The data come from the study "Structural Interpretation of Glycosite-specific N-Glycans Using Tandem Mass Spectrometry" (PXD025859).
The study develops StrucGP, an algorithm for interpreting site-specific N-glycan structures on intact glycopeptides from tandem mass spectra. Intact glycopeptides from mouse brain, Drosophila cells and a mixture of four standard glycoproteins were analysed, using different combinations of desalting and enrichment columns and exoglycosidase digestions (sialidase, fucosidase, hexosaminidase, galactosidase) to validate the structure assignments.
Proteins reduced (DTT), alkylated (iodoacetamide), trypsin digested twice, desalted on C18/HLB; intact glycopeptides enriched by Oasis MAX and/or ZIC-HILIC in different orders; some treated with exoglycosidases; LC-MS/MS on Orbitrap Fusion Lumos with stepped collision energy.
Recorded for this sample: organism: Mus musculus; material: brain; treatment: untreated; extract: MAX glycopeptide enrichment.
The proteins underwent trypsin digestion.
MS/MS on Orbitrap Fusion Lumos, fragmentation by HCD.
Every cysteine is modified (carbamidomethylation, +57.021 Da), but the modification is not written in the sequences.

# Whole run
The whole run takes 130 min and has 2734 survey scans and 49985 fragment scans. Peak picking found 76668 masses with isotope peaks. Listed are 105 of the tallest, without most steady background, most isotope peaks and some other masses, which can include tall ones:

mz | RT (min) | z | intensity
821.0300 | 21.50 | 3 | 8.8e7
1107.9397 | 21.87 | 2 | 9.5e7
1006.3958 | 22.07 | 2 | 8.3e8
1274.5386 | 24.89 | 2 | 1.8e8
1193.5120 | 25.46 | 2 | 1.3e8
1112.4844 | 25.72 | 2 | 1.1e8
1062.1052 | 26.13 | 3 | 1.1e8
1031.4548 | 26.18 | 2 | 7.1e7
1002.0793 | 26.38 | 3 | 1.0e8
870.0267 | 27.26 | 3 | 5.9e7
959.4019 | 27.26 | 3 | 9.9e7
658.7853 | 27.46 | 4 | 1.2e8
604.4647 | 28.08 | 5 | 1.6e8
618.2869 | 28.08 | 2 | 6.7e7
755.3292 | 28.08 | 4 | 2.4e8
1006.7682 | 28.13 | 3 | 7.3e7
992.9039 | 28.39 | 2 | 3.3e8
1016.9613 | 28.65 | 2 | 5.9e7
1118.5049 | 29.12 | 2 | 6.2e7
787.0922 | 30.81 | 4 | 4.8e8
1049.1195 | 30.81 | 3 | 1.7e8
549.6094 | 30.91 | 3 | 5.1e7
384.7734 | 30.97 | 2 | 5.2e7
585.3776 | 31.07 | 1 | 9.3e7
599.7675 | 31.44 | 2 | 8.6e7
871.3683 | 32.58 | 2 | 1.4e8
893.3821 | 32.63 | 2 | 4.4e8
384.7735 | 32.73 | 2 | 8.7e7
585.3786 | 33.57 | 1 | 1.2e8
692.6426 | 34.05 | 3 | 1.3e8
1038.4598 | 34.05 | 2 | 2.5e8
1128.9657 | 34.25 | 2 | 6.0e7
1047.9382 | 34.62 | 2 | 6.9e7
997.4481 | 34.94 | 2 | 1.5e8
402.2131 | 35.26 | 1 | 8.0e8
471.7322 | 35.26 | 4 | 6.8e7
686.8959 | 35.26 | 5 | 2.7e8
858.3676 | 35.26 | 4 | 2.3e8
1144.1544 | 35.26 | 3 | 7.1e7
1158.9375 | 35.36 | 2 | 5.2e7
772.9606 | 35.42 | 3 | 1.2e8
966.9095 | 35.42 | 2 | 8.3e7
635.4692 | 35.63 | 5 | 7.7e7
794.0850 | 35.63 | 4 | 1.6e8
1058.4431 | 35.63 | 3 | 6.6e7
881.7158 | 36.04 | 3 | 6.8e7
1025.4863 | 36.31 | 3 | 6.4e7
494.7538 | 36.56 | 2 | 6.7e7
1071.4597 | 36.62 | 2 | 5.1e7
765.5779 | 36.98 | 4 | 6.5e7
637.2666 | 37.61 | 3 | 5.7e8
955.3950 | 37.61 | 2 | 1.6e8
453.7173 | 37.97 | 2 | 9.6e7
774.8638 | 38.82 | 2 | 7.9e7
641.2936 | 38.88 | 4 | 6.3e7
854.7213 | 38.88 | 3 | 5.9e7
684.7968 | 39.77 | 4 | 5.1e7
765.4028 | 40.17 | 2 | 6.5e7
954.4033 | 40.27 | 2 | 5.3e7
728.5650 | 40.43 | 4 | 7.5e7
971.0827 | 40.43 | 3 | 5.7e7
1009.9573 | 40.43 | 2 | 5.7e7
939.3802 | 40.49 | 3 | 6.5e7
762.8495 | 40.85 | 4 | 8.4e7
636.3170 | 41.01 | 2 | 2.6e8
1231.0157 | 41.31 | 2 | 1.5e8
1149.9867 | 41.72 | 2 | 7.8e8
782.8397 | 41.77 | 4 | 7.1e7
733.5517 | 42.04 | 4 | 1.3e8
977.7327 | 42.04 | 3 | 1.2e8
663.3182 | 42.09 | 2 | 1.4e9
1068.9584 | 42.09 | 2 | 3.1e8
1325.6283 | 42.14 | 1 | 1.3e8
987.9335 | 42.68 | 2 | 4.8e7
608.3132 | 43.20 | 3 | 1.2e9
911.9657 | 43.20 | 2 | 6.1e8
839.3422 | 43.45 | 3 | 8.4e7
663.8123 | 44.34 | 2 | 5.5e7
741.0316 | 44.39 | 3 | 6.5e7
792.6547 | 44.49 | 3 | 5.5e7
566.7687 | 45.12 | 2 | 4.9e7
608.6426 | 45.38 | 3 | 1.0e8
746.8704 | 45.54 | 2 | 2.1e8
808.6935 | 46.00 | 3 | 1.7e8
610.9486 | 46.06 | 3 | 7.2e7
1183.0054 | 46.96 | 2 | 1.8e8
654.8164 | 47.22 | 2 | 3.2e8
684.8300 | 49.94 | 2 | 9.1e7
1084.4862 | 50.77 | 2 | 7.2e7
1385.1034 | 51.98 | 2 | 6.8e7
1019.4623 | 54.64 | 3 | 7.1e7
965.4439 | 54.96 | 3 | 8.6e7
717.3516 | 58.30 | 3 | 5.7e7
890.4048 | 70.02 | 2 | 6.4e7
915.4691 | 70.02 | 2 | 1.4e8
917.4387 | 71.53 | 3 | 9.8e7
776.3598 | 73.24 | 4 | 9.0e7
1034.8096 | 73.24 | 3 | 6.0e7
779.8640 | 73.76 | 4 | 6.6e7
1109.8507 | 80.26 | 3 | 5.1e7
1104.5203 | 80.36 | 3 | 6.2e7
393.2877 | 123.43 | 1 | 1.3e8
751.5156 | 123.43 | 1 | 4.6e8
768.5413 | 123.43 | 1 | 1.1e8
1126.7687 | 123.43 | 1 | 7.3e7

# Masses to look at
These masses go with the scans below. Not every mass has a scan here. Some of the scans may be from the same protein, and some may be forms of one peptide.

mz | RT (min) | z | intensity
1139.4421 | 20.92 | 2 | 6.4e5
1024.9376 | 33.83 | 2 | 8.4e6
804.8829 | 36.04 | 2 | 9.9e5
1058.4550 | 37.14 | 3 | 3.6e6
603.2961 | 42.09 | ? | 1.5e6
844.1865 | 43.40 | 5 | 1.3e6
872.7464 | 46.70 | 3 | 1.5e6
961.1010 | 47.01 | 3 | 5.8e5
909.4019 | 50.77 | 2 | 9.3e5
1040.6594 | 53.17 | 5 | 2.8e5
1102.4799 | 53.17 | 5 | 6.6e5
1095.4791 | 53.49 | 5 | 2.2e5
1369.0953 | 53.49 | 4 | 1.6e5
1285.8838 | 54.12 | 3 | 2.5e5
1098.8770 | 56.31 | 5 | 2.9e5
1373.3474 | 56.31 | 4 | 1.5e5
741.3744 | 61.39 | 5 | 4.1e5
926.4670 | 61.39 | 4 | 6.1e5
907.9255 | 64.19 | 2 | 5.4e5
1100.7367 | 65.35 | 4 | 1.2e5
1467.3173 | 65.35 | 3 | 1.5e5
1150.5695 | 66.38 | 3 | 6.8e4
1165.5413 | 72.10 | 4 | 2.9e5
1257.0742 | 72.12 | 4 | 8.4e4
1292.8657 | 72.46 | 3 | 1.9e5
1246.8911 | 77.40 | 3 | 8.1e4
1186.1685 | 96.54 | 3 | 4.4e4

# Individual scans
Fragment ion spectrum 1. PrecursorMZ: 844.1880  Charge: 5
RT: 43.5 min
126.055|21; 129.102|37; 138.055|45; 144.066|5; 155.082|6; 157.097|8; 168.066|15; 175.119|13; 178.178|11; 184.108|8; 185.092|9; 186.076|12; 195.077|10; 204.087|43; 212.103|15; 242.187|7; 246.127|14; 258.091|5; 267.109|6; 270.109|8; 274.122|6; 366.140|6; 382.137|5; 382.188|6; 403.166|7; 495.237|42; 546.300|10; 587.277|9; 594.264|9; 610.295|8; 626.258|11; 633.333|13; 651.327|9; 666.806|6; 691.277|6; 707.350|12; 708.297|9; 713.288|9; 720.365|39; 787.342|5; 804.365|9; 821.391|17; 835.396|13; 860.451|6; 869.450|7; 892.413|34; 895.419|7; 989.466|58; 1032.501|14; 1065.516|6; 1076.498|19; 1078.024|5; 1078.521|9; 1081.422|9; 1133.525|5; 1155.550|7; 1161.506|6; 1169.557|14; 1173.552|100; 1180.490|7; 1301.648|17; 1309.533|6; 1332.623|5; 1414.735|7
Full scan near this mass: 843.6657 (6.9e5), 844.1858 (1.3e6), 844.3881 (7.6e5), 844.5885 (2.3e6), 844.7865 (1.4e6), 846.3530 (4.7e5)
ID: NPGSTNHIPFHEDSPCGSQNSSEHSVIKPSPGDSSGNLSR
Confidence: good, 90%
Protein: WD repeat-containing protein 47 (Wdr47, Q8CGF6)
Marked peaks: 175.119 -> y1+, 546.300 -> y5+, 633.333 -> y6+, 720.365 -> y7+, 835.396 -> y8+, 892.413 -> y9+, 989.466 -> y10+, 495.237 -> y10++, 1076.498 -> y11+, 1173.552 -> y12+, 587.277 -> y12++, 1301.648 -> y13+, 651.327 -> y13++, 1414.735 -> y14+, 869.450 -> y17++, 1078.024 -> y21++, 895.419 -> y26+++, 212.103 -> b2+, 821.391 -> b8+, 1065.516 -> b10+, 1155.550 -> y12-H2O+, 860.451 -> y17-H2O++, 195.077 -> b2-NH3+, 691.277 -> b7-NH3+, 804.365 -> b8-NH3+, 184.108 -> a2+, 155.082 -> int(PG), 157.097 -> int(SP-CO), 185.092 -> int(SP), 242.187 -> int(IK), 258.091 -> int(PC), 267.109 -> int(HE), 270.109 -> int(PGD), 382.137 -> int(HED), 382.188 -> int(PFH), 594.264 -> int(PGSTNH), 626.258 -> int(PFHED), 713.288 -> int(PFHEDS), 1078.521 -> y21++ isotope

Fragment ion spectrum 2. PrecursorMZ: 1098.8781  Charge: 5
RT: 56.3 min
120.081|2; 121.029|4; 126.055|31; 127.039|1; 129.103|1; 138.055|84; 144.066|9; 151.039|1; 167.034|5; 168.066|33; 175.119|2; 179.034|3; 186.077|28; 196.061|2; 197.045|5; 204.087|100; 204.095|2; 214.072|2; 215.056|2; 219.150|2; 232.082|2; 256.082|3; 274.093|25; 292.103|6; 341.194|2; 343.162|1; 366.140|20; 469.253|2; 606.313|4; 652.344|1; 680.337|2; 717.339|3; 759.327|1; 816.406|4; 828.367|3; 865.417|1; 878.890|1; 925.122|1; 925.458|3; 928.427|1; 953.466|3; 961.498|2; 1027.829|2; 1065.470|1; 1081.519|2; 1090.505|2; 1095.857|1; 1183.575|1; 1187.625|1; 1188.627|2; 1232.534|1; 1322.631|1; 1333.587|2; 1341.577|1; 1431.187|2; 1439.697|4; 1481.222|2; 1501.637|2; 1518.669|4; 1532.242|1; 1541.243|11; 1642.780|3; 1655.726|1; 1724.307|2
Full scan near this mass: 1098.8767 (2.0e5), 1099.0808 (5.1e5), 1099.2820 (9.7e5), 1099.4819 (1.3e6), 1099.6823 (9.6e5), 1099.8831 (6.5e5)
ID: VFFGEHVHGATINFTMENQIHQHGK carrying about 2612 Da of N-glycan of unsettled composition
Confidence: good, 90%
Protein: Synaptic vesicle glycoprotein 2B (Sv2b, Q8BG39)
Marked peaks: 341.194 -> y3+, 469.253 -> y4+, 606.313 -> y5+, 961.498 -> y8+, 1322.631 -> y11+, 717.339 -> b6+, 816.406 -> b7+, 953.466 -> b8+, 1081.519 -> b10+, 129.103 -> y1-H2O+, 219.150 -> a2+, 138.055 -> HexNAc fragment, 144.066 -> HexNAc fragment, 168.066 -> HexNAc-2H2O, 186.077 -> HexNAc-H2O, 204.087 -> HexNAc, 274.093 -> NeuAc-H2O, 292.103 -> NeuAc, 366.140 -> HexHexNAc, 1027.829 -> Y1+++, 1439.697 -> Y0++, 1541.243 -> Y1++, 1642.780 -> Y2++, 120.081 -> imm F

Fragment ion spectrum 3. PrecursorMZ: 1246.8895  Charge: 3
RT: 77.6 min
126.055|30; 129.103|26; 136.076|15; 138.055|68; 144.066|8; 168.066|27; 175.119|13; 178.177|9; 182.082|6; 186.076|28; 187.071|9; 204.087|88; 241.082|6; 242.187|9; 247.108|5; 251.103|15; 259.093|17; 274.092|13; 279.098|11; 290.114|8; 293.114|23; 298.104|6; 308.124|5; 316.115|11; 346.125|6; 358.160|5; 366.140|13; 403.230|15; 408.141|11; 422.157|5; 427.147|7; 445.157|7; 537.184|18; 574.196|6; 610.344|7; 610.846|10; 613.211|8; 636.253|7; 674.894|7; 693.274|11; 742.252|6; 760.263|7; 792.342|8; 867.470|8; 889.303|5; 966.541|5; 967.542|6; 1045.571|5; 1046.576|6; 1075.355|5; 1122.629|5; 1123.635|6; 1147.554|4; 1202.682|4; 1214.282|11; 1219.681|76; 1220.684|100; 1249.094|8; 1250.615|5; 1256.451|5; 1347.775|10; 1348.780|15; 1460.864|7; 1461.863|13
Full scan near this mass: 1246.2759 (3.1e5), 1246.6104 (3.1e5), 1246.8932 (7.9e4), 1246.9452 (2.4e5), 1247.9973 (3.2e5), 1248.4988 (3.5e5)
ID: no confident match

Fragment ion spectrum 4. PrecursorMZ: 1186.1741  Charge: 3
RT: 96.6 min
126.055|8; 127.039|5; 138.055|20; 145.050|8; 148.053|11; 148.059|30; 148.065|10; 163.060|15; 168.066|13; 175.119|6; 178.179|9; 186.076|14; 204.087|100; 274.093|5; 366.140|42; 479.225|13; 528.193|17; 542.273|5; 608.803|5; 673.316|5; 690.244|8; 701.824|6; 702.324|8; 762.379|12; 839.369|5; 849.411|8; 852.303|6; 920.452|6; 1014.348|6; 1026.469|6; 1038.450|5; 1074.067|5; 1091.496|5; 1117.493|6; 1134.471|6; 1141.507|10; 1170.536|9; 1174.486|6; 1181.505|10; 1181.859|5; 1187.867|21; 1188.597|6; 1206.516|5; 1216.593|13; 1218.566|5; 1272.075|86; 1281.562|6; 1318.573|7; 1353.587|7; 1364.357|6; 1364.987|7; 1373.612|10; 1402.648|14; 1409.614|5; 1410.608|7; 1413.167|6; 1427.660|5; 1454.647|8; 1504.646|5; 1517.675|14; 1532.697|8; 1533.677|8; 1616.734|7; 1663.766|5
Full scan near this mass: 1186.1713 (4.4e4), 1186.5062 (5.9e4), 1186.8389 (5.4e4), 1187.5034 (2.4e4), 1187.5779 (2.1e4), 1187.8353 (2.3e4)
ID: FFN(HexNAc2Hex5)DSIVDPVDSEWFGFYR
Confidence: good, 90%
Protein: Palmitoyl-protein thioesterase 1 (Ppt1, O88531)
Marked peaks: 175.119 -> y1+, 542.273 -> y4+, 1091.496 -> y8+, 1206.516 -> y9+, 1402.648 -> y11+, 701.824 -> y11++, 1517.675 -> y12+, 1616.734 -> y13+, 138.055 -> HexNAc fragment, 168.066 -> HexNAc-2H2O, 186.076 -> HexNAc-H2O, 204.087 -> HexNAc, 366.140 -> HexHexNAc, 528.193 -> Hex2HexNAc, 1170.536 -> Y0++, 1272.075 -> Y1++, 1373.612 -> Y2++, 1454.647 -> Y3++, 702.324 -> y11++ isotope

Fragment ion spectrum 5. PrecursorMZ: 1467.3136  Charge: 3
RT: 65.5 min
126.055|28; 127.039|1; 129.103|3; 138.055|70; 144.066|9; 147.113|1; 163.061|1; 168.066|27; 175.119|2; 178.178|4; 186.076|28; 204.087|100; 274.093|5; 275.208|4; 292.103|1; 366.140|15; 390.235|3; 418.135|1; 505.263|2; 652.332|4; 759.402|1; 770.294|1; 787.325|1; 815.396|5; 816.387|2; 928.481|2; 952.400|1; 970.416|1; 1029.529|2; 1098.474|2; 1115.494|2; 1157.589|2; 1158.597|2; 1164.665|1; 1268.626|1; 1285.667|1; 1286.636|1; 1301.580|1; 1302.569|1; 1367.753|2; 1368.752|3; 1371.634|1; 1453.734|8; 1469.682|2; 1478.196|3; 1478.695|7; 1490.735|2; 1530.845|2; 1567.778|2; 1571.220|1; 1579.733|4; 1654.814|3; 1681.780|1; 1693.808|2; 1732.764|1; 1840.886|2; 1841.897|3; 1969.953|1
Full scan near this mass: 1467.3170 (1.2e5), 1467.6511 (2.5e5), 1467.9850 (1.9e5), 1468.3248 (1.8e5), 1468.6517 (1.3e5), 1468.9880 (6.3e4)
ID: VDQNDNTSLQWSNPAQQTLYFDDKK carrying about 1445 Da of N-glycan of unsettled composition
Confidence: good, 90%
Protein: Cell adhesion molecule 2 (Cadm2, Q8BLQ9)
Marked peaks: 147.113 -> y1+, 275.208 -> y2+, 390.235 -> y3+, 505.263 -> y4+, 652.332 -> y5+, 815.396 -> y6+, 928.481 -> y7+, 1029.529 -> y8+, 1157.589 -> y9+, 1453.734 -> y12+, 1567.778 -> y13+, 1654.814 -> y14+, 1840.886 -> y15+, 787.325 -> b7+, 1115.494 -> b10+, 1301.580 -> b11+, 129.103 -> y1-H2O+, 1268.626 -> y10-NH3+, 770.294 -> b7-NH3+, 970.416 -> b9-NH3+, 1098.474 -> b10-NH3+, 138.055 -> HexNAc fragment, 144.066 -> HexNAc fragment, 168.066 -> HexNAc-2H2O, 186.076 -> HexNAc-H2O, 204.087 -> HexNAc, 366.140 -> HexHexNAc, 1478.196 -> Y0++, 1579.733 -> Y1++, 1158.597 -> y9+ isotope, 1478.695 -> Y0++ isotope, 1841.897 -> y15+ isotope

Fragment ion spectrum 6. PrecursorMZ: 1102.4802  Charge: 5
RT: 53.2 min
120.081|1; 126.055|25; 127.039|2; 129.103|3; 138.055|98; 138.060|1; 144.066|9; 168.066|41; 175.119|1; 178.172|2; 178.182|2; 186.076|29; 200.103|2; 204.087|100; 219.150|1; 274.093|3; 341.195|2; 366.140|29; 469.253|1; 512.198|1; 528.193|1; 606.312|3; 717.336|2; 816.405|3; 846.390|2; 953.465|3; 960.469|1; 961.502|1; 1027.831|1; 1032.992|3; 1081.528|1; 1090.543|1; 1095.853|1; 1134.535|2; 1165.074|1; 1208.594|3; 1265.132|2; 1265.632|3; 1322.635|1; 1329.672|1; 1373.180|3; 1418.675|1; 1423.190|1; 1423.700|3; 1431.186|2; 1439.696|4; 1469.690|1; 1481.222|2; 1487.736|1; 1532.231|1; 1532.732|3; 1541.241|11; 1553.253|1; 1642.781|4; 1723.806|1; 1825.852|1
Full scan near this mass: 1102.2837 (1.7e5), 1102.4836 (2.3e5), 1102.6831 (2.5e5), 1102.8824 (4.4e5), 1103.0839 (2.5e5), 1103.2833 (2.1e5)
ID: VFFGEHVHGATINFTMENQIHQHGK carrying about 2629 Da of N-glycan of unsettled composition, taking the precursor as the M+1 isotope peak
Confidence: good, 90%
Protein: Synaptic vesicle glycoprotein 2B (Sv2b, Q8BG39)
Marked peaks: 341.195 -> y3+, 469.253 -> y4+, 606.312 -> y5+, 961.502 -> y8+, 1090.543 -> y9+, 1322.635 -> y11+, 1469.690 -> y12+, 717.336 -> b6+, 816.405 -> b7+, 953.465 -> b8+, 1081.528 -> b10+, 129.103 -> y1-H2O+, 219.150 -> a2+, 138.055 -> HexNAc fragment, 144.066 -> HexNAc fragment, 168.066 -> HexNAc-2H2O, 186.076 -> HexNAc-H2O, 204.087 -> HexNAc, 366.140 -> HexHexNAc, 512.198 -> HexHexNAcFuc, 528.193 -> Hex2HexNAc, 1027.831 -> Y1+++, 1439.696 -> Y0++, 1541.241 -> Y1++, 1642.781 -> Y2++, 1723.806 -> Y3++, 120.081 -> imm F

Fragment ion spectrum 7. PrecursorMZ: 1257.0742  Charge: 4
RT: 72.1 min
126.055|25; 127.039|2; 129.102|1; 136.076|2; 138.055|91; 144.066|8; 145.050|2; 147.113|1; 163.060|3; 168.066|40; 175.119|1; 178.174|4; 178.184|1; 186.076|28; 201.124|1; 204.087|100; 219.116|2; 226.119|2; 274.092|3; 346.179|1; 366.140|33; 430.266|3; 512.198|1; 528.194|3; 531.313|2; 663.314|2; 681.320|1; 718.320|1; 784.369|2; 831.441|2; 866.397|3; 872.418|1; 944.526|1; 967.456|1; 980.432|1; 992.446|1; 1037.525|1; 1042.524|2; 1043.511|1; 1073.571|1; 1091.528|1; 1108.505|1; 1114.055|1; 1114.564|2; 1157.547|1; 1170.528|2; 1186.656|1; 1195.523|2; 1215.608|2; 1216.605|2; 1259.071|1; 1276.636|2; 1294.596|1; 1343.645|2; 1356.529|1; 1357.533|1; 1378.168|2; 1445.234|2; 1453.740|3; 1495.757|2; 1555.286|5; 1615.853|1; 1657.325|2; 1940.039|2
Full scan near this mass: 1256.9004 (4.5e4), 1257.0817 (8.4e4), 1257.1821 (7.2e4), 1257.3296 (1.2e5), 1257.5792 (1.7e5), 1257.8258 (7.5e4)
ID: VDHESLNATPQVAMQVLEIHYTPSVK, glycosylated (about 2118 Da of glycan, composition uncertain), taking the precursor as the M+1 isotope peak
Confidence: good, 90%
Protein: Cell adhesion molecule 2 (Cadm2, Q8BLQ9)
Marked peaks: 147.113 -> y1+, 430.266 -> y4+, 531.313 -> y5+, 831.441 -> y7+, 944.526 -> y8+, 1073.571 -> y9+, 1186.656 -> y10+, 1615.853 -> y14+, 1940.039 -> y17+, 681.320 -> b6+, 866.397 -> b8+, 967.456 -> b9+, 129.102 -> y1-H2O+, 663.314 -> b6-H2O+, 138.055 -> HexNAc fragment, 144.066 -> HexNAc fragment, 168.066 -> HexNAc-2H2O, 186.076 -> HexNAc-H2O, 204.087 -> HexNAc, 366.140 -> HexHexNAc, 512.198 -> HexHexNAcFuc, 528.194 -> Hex2HexNAc, 1453.740 -> Y0++, 1555.286 -> Y1++, 201.124 -> int(SL), 226.119 -> int(PQ), 136.076 -> imm Y

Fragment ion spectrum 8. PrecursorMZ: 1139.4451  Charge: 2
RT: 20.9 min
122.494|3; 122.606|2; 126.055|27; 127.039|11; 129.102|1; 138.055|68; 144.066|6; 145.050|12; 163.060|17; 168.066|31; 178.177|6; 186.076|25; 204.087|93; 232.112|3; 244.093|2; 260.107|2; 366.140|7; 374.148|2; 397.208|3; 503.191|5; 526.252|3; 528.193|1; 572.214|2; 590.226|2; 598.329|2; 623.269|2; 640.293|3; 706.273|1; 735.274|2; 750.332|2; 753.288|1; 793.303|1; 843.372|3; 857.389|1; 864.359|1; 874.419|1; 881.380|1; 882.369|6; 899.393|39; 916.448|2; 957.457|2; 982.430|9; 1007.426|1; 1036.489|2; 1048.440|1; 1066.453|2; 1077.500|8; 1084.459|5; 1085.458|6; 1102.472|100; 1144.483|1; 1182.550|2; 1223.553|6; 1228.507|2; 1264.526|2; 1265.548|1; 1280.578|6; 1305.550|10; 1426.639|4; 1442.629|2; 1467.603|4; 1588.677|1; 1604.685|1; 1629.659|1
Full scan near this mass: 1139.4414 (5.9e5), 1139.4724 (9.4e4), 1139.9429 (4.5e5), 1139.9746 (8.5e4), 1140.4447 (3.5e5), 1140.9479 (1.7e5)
ID: CVN(HexNAc2Hex6)ESYK
Confidence: good, 90%
Protein: Palmitoyl-protein thioesterase 1 (Ppt1, O88531)
Marked peaks: 397.208 -> y3+, 526.252 -> y4+, 640.293 -> y5+, 260.107 -> b2+, 374.148 -> b3+, 503.191 -> b4+, 590.226 -> b5+, 753.288 -> b6+, 129.102 -> y1-H2O+, 623.269 -> y5-NH3+, 572.214 -> b5-H2O+, 735.274 -> b6-H2O+, 232.112 -> a2+, 138.055 -> HexNAc fragment, 144.066 -> HexNAc fragment, 168.066 -> HexNAc-2H2O, 186.076 -> HexNAc-H2O, 204.087 -> HexNAc, 366.140 -> HexHexNAc, 528.193 -> Hex2HexNAc, 899.393 -> Y0+, 1102.472 -> Y1+, 1305.550 -> Y2+, 1467.603 -> Y3+, 1629.659 -> Y4+, 244.093 -> int(NE)

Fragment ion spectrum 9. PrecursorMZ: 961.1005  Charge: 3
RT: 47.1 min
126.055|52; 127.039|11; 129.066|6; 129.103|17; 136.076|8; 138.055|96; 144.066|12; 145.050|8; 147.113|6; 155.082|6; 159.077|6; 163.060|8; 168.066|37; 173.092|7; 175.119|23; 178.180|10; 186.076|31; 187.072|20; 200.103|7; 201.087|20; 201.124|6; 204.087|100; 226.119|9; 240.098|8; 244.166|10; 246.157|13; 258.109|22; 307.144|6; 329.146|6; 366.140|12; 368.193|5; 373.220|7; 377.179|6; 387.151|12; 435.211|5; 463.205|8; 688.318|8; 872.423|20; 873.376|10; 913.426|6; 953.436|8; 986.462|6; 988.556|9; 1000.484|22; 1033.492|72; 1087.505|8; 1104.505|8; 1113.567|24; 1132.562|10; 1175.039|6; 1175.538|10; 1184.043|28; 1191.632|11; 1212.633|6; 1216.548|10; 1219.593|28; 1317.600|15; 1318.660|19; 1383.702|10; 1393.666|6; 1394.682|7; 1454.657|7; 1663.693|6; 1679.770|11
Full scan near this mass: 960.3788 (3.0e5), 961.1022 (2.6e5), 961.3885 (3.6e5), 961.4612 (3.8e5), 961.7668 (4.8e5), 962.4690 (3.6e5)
ID: GEAEQPGGGGHGPAPQHTETLGFYESDR
Confidence: good, 90%
Protein: Transmembrane anterior posterior transformation protein 1 (Tapt1, Q4VBD2)
Marked peaks: 175.119 -> y1+, 377.179 -> y3+, 873.376 -> y7+, 986.462 -> y8+, 1087.505 -> y9+, 1216.548 -> y10+, 1317.600 -> y11+, 1454.657 -> y12+, 1679.770 -> y14+, 1184.043 -> y23++, 187.072 -> b2+, 258.109 -> b3+, 387.151 -> b4+, 1175.039 -> y23-H2O++, 1175.538 -> y23-NH3++, 240.098 -> b3-H2O+, 159.077 -> a2+, 226.119 -> int(GPA), 329.146 -> int(AEQ), 463.205 -> int(PGGGGH), 136.076 -> imm Y
Probably mixed in: EVYM(ox)GNVIQGGEGQAPTR, charge 2, m/z 961.46; its peaks: 373.220 -> y3+, 872.423 -> y9+, 1000.484 -> y10+, 1113.567 -> y11+, 1212.633 -> y12+, 1383.702 -> y14+

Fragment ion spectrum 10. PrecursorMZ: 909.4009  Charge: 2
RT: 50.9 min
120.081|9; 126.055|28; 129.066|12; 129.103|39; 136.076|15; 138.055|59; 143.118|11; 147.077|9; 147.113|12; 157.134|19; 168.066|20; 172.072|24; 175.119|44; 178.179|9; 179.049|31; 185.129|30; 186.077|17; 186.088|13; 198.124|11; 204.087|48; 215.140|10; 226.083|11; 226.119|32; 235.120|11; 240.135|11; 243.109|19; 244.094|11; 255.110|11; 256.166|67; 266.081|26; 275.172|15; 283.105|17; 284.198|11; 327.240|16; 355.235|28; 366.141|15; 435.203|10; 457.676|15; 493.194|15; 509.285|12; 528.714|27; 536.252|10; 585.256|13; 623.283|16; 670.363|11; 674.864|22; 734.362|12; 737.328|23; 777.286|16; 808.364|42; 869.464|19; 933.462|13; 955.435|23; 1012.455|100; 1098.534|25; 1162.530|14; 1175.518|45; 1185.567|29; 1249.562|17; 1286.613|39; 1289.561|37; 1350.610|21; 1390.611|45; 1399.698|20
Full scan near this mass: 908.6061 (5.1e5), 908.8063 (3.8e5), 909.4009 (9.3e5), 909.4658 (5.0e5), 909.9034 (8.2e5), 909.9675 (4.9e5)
ID: GNAGQTNYGFANSTMER
Confidence: firm, 99%
Protein: Fatty acid synthase (Fasn, P19096)
Marked peaks: 175.119 -> y1+, 435.203 -> y3+, 536.252 -> y4+, 623.283 -> y5+, 737.328 -> y6+, 808.364 -> y7+, 955.435 -> y8+, 1012.455 -> y9+, 1175.518 -> y10+, 1289.561 -> y11+, 1390.611 -> y12+, 172.072 -> b2+, 243.109 -> b3+, 226.083 -> b3-NH3+, 283.105 -> b4-NH3+, 120.081 -> imm F, 136.076 -> imm Y

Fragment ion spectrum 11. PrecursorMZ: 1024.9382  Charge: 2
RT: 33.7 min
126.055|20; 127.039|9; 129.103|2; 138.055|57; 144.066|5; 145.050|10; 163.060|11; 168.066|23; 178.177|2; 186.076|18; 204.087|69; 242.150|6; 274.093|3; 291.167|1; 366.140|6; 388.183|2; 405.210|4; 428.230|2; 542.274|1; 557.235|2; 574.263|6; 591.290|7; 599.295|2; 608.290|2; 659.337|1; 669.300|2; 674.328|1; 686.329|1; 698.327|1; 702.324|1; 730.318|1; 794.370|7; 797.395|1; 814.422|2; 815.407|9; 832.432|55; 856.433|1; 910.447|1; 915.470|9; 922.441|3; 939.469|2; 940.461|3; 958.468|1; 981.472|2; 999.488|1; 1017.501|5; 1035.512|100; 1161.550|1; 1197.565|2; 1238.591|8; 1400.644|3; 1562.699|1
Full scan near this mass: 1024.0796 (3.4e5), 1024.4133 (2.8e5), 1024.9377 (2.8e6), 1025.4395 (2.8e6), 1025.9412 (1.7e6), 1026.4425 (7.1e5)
ID: LQWNGSK plus an N-glycan near 1216 Da; its composition is open
Confidence: good, 90%
Protein: Sodium channel regulatory subunit beta-3 (Scn3b, Q8BHK2)
Marked peaks: 291.167 -> y3+, 405.210 -> y4+, 591.290 -> y5+, 242.150 -> b2+, 428.230 -> b3+, 542.274 -> b4+, 599.295 -> b5+, 686.329 -> b6+, 129.103 -> y1-H2O+, 388.183 -> y4-NH3+, 574.263 -> y5-NH3+, 702.324 -> y6-NH3+, 669.300 -> b6-NH3+, 138.055 -> HexNAc fragment, 144.066 -> HexNAc fragment, 168.066 -> HexNAc-2H2O, 186.076 -> HexNAc-H2O, 204.087 -> HexNAc, 366.140 -> HexHexNAc, 832.432 -> Y0+, 1035.512 -> Y1+, 1238.591 -> Y2+, 1400.644 -> Y3+, 1562.699 -> Y4+

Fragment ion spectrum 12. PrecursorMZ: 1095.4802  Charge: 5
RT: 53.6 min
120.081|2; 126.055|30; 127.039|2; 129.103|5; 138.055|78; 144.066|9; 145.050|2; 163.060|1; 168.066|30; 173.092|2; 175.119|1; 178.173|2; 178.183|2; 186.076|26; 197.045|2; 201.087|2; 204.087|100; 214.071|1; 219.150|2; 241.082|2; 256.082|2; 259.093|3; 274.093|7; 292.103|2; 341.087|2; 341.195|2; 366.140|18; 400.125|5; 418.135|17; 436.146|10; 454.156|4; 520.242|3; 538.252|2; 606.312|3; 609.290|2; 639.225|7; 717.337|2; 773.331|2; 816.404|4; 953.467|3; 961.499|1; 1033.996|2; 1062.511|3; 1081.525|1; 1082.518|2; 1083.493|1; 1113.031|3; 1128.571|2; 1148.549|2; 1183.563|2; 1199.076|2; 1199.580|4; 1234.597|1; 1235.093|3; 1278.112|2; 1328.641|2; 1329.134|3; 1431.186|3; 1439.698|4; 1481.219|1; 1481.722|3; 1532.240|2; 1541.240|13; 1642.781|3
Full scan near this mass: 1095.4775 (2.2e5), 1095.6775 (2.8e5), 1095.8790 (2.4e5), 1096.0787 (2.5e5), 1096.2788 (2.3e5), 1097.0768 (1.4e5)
ID: VFFGEHVHGATINFTMENQIHQHGK carrying about 2595 Da of N-glycan of unsettled composition
Confidence: good, 90%
Protein: Synaptic vesicle glycoprotein 2B (Sv2b, Q8BG39)
Marked peaks: 341.195 -> y3+, 606.312 -> y5+, 961.499 -> y8+, 717.337 -> b6+, 816.404 -> b7+, 953.467 -> b8+, 1081.525 -> b10+, 129.103 -> y1-H2O+, 1329.134 -> b23-H2O++, 219.150 -> a2+, 138.055 -> HexNAc fragment, 144.066 -> HexNAc fragment, 168.066 -> HexNAc-2H2O, 186.076 -> HexNAc-H2O, 204.087 -> HexNAc, 274.093 -> NeuAc-H2O, 292.103 -> NeuAc, 366.140 -> HexHexNAc, 1439.698 -> Y0++, 1541.240 -> Y1++, 1642.781 -> Y2++, 173.092 -> int(AT), 120.081 -> imm F

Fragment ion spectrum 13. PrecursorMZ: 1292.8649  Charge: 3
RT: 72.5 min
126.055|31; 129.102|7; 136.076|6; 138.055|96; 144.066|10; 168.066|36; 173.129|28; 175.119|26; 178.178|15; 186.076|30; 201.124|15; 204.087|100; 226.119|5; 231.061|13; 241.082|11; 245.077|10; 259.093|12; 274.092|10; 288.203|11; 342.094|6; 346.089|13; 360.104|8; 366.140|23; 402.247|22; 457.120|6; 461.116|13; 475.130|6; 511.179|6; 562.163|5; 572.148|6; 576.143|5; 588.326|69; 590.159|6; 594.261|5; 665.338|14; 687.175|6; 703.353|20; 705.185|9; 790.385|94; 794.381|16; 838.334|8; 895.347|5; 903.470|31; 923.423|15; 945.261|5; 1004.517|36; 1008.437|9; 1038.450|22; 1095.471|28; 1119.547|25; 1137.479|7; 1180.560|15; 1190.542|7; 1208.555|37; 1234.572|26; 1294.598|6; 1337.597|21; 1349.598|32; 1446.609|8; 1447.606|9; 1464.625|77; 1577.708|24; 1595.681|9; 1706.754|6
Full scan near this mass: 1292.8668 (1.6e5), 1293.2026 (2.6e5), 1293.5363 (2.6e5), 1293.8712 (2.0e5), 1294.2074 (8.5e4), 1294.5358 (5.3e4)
ID: TVAQQHEEDGIEEEDDDDDEIDDDDTISDWNLR
Confidence: firm, 99%
Protein: Transportin-1 (Tnpo1, Q8BFY9)
Marked peaks: 175.119 -> y1+, 288.203 -> y2+, 402.247 -> y3+, 588.326 -> y4+, 703.353 -> y5+, 790.385 -> y6+, 903.470 -> y7+, 1004.517 -> y8+, 1119.547 -> y9+, 1234.572 -> y10+, 1349.598 -> y11+, 1464.625 -> y12+, 1577.708 -> y13+, 1706.754 -> y14+, 201.124 -> b2+, 665.338 -> b6+, 794.381 -> b7+, 923.423 -> b8+, 1038.450 -> b9+, 1095.471 -> b10+, 1208.555 -> b11+, 1337.597 -> b12+, 1595.681 -> b14+, 1446.609 -> y12-H2O+, 1447.606 -> y12-NH3+, 1190.542 -> b11-H2O+, 173.129 -> a2+, 1180.560 -> a11+, 231.061 -> int(DD), 241.082 -> int(EE-H2O), 245.077 -> int(ED), 259.093 -> int(EE), 342.094 -> int(EDD-H2O), 346.089 -> int(DDD), 360.104 -> int(EDD), 461.116 -> int(DDDD), 475.130 -> int(EDDD), 511.179 -> int(HEED)

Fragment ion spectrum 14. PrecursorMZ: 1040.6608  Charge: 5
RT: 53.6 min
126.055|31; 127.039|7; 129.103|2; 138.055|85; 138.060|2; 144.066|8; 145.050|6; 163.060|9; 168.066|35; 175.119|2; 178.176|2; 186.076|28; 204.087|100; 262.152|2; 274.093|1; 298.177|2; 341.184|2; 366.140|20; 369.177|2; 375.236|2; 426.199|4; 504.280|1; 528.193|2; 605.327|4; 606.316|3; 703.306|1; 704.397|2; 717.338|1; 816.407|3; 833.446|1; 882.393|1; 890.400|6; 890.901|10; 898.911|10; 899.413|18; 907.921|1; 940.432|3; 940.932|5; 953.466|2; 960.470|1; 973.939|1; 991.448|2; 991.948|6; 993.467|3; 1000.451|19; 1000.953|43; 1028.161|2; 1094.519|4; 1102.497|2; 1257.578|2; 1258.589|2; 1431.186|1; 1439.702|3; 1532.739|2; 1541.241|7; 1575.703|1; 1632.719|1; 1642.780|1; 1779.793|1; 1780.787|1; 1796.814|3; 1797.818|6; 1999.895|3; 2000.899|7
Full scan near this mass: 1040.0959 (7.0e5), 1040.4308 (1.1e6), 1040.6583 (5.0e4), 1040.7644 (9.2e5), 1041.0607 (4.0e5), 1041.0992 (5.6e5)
ID: not identified

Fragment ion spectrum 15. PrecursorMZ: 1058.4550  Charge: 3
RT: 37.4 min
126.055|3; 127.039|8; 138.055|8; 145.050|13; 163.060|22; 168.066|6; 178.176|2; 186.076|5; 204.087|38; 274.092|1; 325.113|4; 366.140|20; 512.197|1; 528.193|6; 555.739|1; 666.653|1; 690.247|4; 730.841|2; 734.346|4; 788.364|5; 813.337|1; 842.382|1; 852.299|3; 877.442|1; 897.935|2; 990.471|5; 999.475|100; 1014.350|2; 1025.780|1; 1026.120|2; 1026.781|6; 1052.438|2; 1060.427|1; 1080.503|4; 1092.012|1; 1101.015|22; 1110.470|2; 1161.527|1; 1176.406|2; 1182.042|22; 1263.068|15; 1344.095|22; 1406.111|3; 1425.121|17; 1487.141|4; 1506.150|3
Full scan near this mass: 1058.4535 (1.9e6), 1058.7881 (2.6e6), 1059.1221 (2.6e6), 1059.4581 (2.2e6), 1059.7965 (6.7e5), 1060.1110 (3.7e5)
ID: not identified

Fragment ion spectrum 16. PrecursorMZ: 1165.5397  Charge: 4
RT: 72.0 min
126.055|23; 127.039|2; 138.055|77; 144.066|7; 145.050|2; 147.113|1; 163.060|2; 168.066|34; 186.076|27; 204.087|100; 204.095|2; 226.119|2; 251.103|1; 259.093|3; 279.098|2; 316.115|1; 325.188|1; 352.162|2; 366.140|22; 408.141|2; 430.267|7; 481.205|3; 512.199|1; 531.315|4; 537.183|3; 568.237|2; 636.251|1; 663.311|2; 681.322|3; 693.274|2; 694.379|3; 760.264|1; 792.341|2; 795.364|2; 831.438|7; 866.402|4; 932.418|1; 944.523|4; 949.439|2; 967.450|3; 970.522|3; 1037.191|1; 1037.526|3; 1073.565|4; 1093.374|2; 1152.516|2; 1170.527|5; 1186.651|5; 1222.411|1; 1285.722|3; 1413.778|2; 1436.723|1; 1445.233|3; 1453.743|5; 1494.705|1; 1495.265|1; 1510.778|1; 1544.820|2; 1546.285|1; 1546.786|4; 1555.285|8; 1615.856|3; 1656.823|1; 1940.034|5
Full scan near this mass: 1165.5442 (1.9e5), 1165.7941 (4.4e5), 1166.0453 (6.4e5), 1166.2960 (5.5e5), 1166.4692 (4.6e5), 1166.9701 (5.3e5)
ID: VDHESLNATPQVAMQVLEIHYTPSVK, glycosylated (about 1753 Da of glycan, composition uncertain)
Confidence: good, 90%
Protein: Cell adhesion molecule 2 (Cadm2, Q8BLQ9)
Marked peaks: 147.113 -> y1+, 430.267 -> y4+, 531.315 -> y5+, 694.379 -> y6+, 831.438 -> y7+, 944.523 -> y8+, 1073.565 -> y9+, 1186.651 -> y10+, 1285.722 -> y11+, 1413.778 -> y12+, 1544.820 -> y13+, 1615.856 -> y14+, 1940.034 -> y17+, 970.522 -> y17++, 352.162 -> b3+, 481.205 -> b4+, 568.237 -> b5+, 681.322 -> b6+, 795.364 -> b7+, 866.402 -> b8+, 967.450 -> b9+, 663.311 -> b6-H2O+, 949.439 -> b9-H2O+, 138.055 -> HexNAc fragment, 144.066 -> HexNAc fragment, 168.066 -> HexNAc-2H2O, 186.076 -> HexNAc-H2O, 204.087 -> HexNAc, 366.140 -> HexHexNAc, 512.199 -> HexHexNAcFuc, 1037.191 -> Y1+++, 1453.743 -> Y0++, 1555.285 -> Y1++, 1656.823 -> Y2++, 226.119 -> int(PQ), 325.188 -> int(PQV), 1037.526 -> Y1+++ isotope

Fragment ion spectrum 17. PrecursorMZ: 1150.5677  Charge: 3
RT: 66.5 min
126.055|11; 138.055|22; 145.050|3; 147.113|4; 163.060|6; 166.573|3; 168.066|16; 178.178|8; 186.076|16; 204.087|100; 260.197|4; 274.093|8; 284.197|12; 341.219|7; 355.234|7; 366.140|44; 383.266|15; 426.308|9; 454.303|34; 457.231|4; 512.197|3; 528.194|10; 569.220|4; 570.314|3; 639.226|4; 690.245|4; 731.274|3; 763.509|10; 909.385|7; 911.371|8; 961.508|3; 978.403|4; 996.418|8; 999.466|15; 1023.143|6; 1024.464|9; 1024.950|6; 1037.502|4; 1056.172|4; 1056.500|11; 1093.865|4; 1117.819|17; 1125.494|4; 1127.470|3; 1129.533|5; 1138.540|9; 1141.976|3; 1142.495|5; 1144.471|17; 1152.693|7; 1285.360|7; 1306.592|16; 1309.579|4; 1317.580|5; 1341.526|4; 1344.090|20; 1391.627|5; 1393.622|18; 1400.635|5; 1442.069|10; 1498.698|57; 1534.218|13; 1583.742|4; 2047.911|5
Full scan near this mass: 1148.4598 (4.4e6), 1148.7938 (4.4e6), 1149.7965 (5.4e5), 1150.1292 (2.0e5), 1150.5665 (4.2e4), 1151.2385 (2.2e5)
ID: GIIVAPVLPGAYQQSHSQGYGYMHQTSVSSMR
Confidence: tentative, 60%
Protein: LIM zinc-binding domain-containing Nebulette (Nebl, Q9DC07), if the peptide is right
Marked peaks: 1344.090 -> y24++, 1400.635 -> y25++, 1498.698 -> y27++, 1534.218 -> y28++, 1583.742 -> y29++, 1056.172 -> y29+++, 1093.865 -> y30+++, 284.197 -> b3+, 383.266 -> b4+, 454.303 -> b5+, 763.509 -> b8+, 1309.579 -> y11-NH3+, 1391.627 -> y25-H2O++, 426.308 -> a5+, 1056.500 -> y29+++ isotope

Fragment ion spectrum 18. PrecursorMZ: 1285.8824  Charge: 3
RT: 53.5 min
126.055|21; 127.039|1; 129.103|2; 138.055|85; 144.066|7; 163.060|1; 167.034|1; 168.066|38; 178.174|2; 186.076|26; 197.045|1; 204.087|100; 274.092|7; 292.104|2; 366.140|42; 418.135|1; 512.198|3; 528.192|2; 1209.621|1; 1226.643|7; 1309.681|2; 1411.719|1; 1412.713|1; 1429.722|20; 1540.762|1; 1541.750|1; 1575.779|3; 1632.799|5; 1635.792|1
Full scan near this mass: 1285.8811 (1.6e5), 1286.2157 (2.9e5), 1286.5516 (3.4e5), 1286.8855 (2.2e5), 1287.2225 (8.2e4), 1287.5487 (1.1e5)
ID: none found

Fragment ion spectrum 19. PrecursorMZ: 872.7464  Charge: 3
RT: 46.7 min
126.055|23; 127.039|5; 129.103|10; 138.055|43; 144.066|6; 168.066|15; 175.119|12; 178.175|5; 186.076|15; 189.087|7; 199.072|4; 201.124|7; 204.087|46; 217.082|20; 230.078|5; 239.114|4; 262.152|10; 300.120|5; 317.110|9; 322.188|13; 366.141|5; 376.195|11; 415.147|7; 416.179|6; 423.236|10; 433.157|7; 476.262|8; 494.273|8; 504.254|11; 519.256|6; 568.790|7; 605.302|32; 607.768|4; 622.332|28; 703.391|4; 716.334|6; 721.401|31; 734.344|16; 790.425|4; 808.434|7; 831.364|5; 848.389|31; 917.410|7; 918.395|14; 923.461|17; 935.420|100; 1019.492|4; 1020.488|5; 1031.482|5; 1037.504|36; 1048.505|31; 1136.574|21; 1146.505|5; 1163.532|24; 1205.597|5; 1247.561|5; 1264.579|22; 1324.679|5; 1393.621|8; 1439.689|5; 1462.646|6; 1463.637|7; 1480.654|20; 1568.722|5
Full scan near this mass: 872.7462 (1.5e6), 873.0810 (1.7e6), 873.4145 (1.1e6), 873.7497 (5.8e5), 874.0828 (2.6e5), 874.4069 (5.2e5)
ID: ALHTAQVSDNVSETDISNETQNSR
Confidence: firm, 99%
Protein: Rab effector MyRIP (Myrip, Q8K3I4)
Marked peaks: 175.119 -> y1+, 262.152 -> y2+, 376.195 -> y3+, 504.254 -> y4+, 605.302 -> y5+, 734.344 -> y6+, 848.389 -> y7+, 935.420 -> y8+, 1048.505 -> y9+, 1163.532 -> y10+, 1264.579 -> y11+, 1393.621 -> y12+, 1480.654 -> y13+, 322.188 -> b3+, 423.236 -> b4+, 494.273 -> b5+, 622.332 -> b6+, 721.401 -> b7+, 808.434 -> b8+, 923.461 -> b9+, 1037.504 -> b10+, 519.256 -> b10++, 1136.574 -> b11+, 568.790 -> b11++, 1568.722 -> b15+, 716.334 -> y6-H2O+, 831.364 -> y7-NH3+, 917.410 -> y8-H2O+, 918.395 -> y8-NH3+, 1031.482 -> y9-NH3+, 1146.505 -> y10-NH3+, 1247.561 -> y11-NH3+, 1462.646 -> y13-H2O+, 1463.637 -> y13-NH3+, 476.262 -> b5-H2O+, 703.391 -> b7-H2O+, 790.425 -> b8-H2O+, 1019.492 -> b10-H2O+, 1205.597 -> b12-H2O+, 189.087 -> int(SE-CO), 199.072 -> int(SE-H2O), 201.124 -> int(IS), 217.082 -> int(SE), 230.078 -> int(DN), 239.114 -> int(HT), 317.110 -> int(SDN), 416.179 -> int(VSDN), 433.157 -> int(SETD), 1020.488 -> b10-H2O+ isotope

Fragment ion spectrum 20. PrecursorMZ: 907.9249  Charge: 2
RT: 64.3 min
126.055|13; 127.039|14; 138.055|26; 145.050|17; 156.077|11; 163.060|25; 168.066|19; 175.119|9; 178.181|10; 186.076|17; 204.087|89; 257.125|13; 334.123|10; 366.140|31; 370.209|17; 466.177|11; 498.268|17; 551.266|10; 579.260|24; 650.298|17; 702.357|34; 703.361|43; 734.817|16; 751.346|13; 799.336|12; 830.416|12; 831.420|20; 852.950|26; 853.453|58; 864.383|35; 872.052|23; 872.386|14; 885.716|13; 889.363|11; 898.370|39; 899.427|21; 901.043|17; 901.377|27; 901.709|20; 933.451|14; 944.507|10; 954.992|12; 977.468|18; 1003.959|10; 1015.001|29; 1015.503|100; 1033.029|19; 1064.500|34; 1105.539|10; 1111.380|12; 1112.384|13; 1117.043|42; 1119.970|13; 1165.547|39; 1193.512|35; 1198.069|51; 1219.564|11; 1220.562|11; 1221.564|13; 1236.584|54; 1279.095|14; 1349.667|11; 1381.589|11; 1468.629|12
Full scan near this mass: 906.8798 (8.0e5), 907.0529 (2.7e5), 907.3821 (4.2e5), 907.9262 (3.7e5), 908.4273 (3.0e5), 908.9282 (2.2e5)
ID: TGCFIATSICCQQLR
Confidence: firm, 99%
Protein: Tyrosine-protein phosphatase non-receptor type 5 (Ptpn5, P54830)
Marked peaks: 175.119 -> y1+, 864.383 -> y6+, 977.468 -> y7+, 1064.500 -> y8+, 1165.547 -> y9+, 1236.584 -> y10+, 1349.667 -> y11+, 466.177 -> b4+, 579.260 -> b5+, 650.298 -> b6+, 751.346 -> b7+, 1219.564 -> y10-NH3+, 933.451 -> b9-H2O+, 551.266 -> a5+, 370.209 -> int(QQL), 1220.562 -> y10-NH3+ isotope, 1221.564 -> y10-NH3+ 2nd isotope

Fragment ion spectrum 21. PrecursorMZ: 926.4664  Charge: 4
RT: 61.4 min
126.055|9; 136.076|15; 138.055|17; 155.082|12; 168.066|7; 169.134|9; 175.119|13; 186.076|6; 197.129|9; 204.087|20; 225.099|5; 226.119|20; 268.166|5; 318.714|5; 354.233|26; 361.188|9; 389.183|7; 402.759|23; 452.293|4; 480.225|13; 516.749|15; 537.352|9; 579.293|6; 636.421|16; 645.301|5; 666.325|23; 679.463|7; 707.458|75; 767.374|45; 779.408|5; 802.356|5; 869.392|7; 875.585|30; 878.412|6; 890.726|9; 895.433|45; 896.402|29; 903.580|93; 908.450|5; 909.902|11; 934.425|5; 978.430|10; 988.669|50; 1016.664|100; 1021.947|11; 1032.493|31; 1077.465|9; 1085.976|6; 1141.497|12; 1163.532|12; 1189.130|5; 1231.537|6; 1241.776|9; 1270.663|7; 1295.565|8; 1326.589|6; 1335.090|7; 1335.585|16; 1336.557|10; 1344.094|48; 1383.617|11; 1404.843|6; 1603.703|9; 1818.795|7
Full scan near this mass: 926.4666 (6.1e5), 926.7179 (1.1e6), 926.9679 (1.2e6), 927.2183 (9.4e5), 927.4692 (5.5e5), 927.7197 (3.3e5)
ID: RPGIIVAPVLPGAYQQSHSQGYGYMHQTSVSSMR
Confidence: firm, 99%
Protein: LIM zinc-binding domain-containing Nebulette (Nebl, Q9DC07)
Marked peaks: 175.119 -> y1+, 480.225 -> y4+, 579.293 -> y5+, 666.325 -> y6+, 767.374 -> y7+, 895.433 -> y8+, 1032.493 -> y9+, 516.749 -> y9++, 1163.532 -> y10+, 1326.589 -> y11+, 1383.617 -> y12+, 1603.703 -> y14+, 802.356 -> y14++, 1818.795 -> y16+, 909.902 -> y16++, 978.430 -> y17++, 1021.947 -> y18++, 1085.976 -> y19++, 1231.537 -> y21++, 1295.565 -> y23++, 1344.094 -> y24++, 896.402 -> y24+++, 537.352 -> b5+, 636.421 -> b6+, 318.714 -> b6++, 707.458 -> b7+, 354.233 -> b7++, 402.759 -> b8++, 903.580 -> b9+, 452.293 -> b9++, 1016.664 -> b10+, 1241.776 -> b13+, 1404.843 -> b14+, 1189.130 -> b23++, 1270.663 -> b24++, 878.412 -> y8-NH3+, 1077.465 -> y19-NH3++, 1141.497 -> y20-NH3++, 1335.090 -> y24-H2O++, 1335.585 -> y24-NH3++, 679.463 -> a7+, 875.585 -> a9+, 988.669 -> a10+, 155.082 -> int(PG), 169.134 -> int(PV-CO), 197.129 -> int(PV), 225.099 -> int(SH), 226.119 -> int(PGA), 268.166 -> int(PGI), 389.183 -> int(PGAY), 645.301 -> int(PGAYQQ), 136.076 -> imm Y

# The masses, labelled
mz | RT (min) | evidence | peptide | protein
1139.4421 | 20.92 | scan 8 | CVN(HexNAc2Hex6)ESYK | Ppt1
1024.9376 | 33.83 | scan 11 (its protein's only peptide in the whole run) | LQWNGSK plus an N-glycan near 1216 Da; its composition is open | Scn3b (rests on one peptide)
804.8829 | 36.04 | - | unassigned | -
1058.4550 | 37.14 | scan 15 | unassigned | -
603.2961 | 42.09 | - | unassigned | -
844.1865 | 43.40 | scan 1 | NPGSTNHIPFHEDSPCGSQNSSEHSVIKPSPGDSSGNLSR | Wdr47
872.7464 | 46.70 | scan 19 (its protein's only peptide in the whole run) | ALHTAQVSDNVSETDISNETQNSR | Myrip (rests on one peptide)
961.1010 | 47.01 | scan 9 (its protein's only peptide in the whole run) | GEAEQPGGGGHGPAPQHTETLGFYESDR | Tapt1 (rests on one peptide)
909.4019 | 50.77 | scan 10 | GNAGQTNYGFANSTMER | Fasn
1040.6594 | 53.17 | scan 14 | unassigned | -
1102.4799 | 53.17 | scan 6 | VFFGEHVHGATINFTMENQIHQHGK, glycosylated (about 2629 Da of glycan, composition uncertain), taking the precursor as the M+1 isotope peak | Sv2b
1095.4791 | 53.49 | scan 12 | VFFGEHVHGATINFTMENQIHQHGK plus an N-glycan near 2595 Da; its composition is open | Sv2b
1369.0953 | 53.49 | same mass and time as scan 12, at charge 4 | VFFGEHVHGATINFTMENQIHQHGK carrying about 2595 Da of N-glycan of unsettled composition | Sv2b
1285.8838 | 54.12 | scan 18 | unassigned | -
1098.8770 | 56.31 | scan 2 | VFFGEHVHGATINFTMENQIHQHGK carrying about 2612 Da of N-glycan of unsettled composition | Sv2b
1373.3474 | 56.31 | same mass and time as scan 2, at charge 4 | VFFGEHVHGATINFTMENQIHQHGK with an N-glycan of about 2612 Da, composition not settled | Sv2b
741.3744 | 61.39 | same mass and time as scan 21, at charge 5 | RPGIIVAPVLPGAYQQSHSQGYGYMHQTSVSSMR | Nebl
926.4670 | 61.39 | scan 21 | RPGIIVAPVLPGAYQQSHSQGYGYMHQTSVSSMR | Nebl
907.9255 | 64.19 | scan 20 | TGCFIATSICCQQLR | Ptpn5
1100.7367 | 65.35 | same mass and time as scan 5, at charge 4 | VDQNDNTSLQWSNPAQQTLYFDDKK carrying about 1445 Da of N-glycan of unsettled composition | Cadm2
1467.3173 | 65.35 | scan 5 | VDQNDNTSLQWSNPAQQTLYFDDKK carrying about 1445 Da of N-glycan of unsettled composition | Cadm2
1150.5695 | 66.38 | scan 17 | GIIVAPVLPGAYQQSHSQGYGYMHQTSVSSMR (uncertain) | Nebl, if the peptide is right
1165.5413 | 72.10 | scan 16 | VDHESLNATPQVAMQVLEIHYTPSVK, glycosylated (about 1753 Da of glycan, composition uncertain) | Cadm2
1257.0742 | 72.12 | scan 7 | VDHESLNATPQVAMQVLEIHYTPSVK carrying about 2118 Da of N-glycan of unsettled composition, taking the precursor as the M+1 isotope peak | Cadm2
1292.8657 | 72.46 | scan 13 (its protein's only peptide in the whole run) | TVAQQHEEDGIEEEDDDDDEIDDDDTISDWNLR | Tnpo1 (rests on one peptide)
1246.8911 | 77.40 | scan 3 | unassigned | -
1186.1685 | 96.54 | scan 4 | FFN(HexNAc2Hex5)DSIVDPVDSEWFGFYR | Ppt1

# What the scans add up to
- Scans 4 and 8: 2 peptides of Palmitoyl-protein thioesterase 1 (Ppt1, O88531). These scans cover residues 210-216 and 230-248 of its 306 residues.
- Scans 5, 7 and 16: 2 peptides of Cell adhesion molecule 2 (Cadm2, Q8BLQ9). These scans cover residues 46-70 and 205-230 of its 435 residues.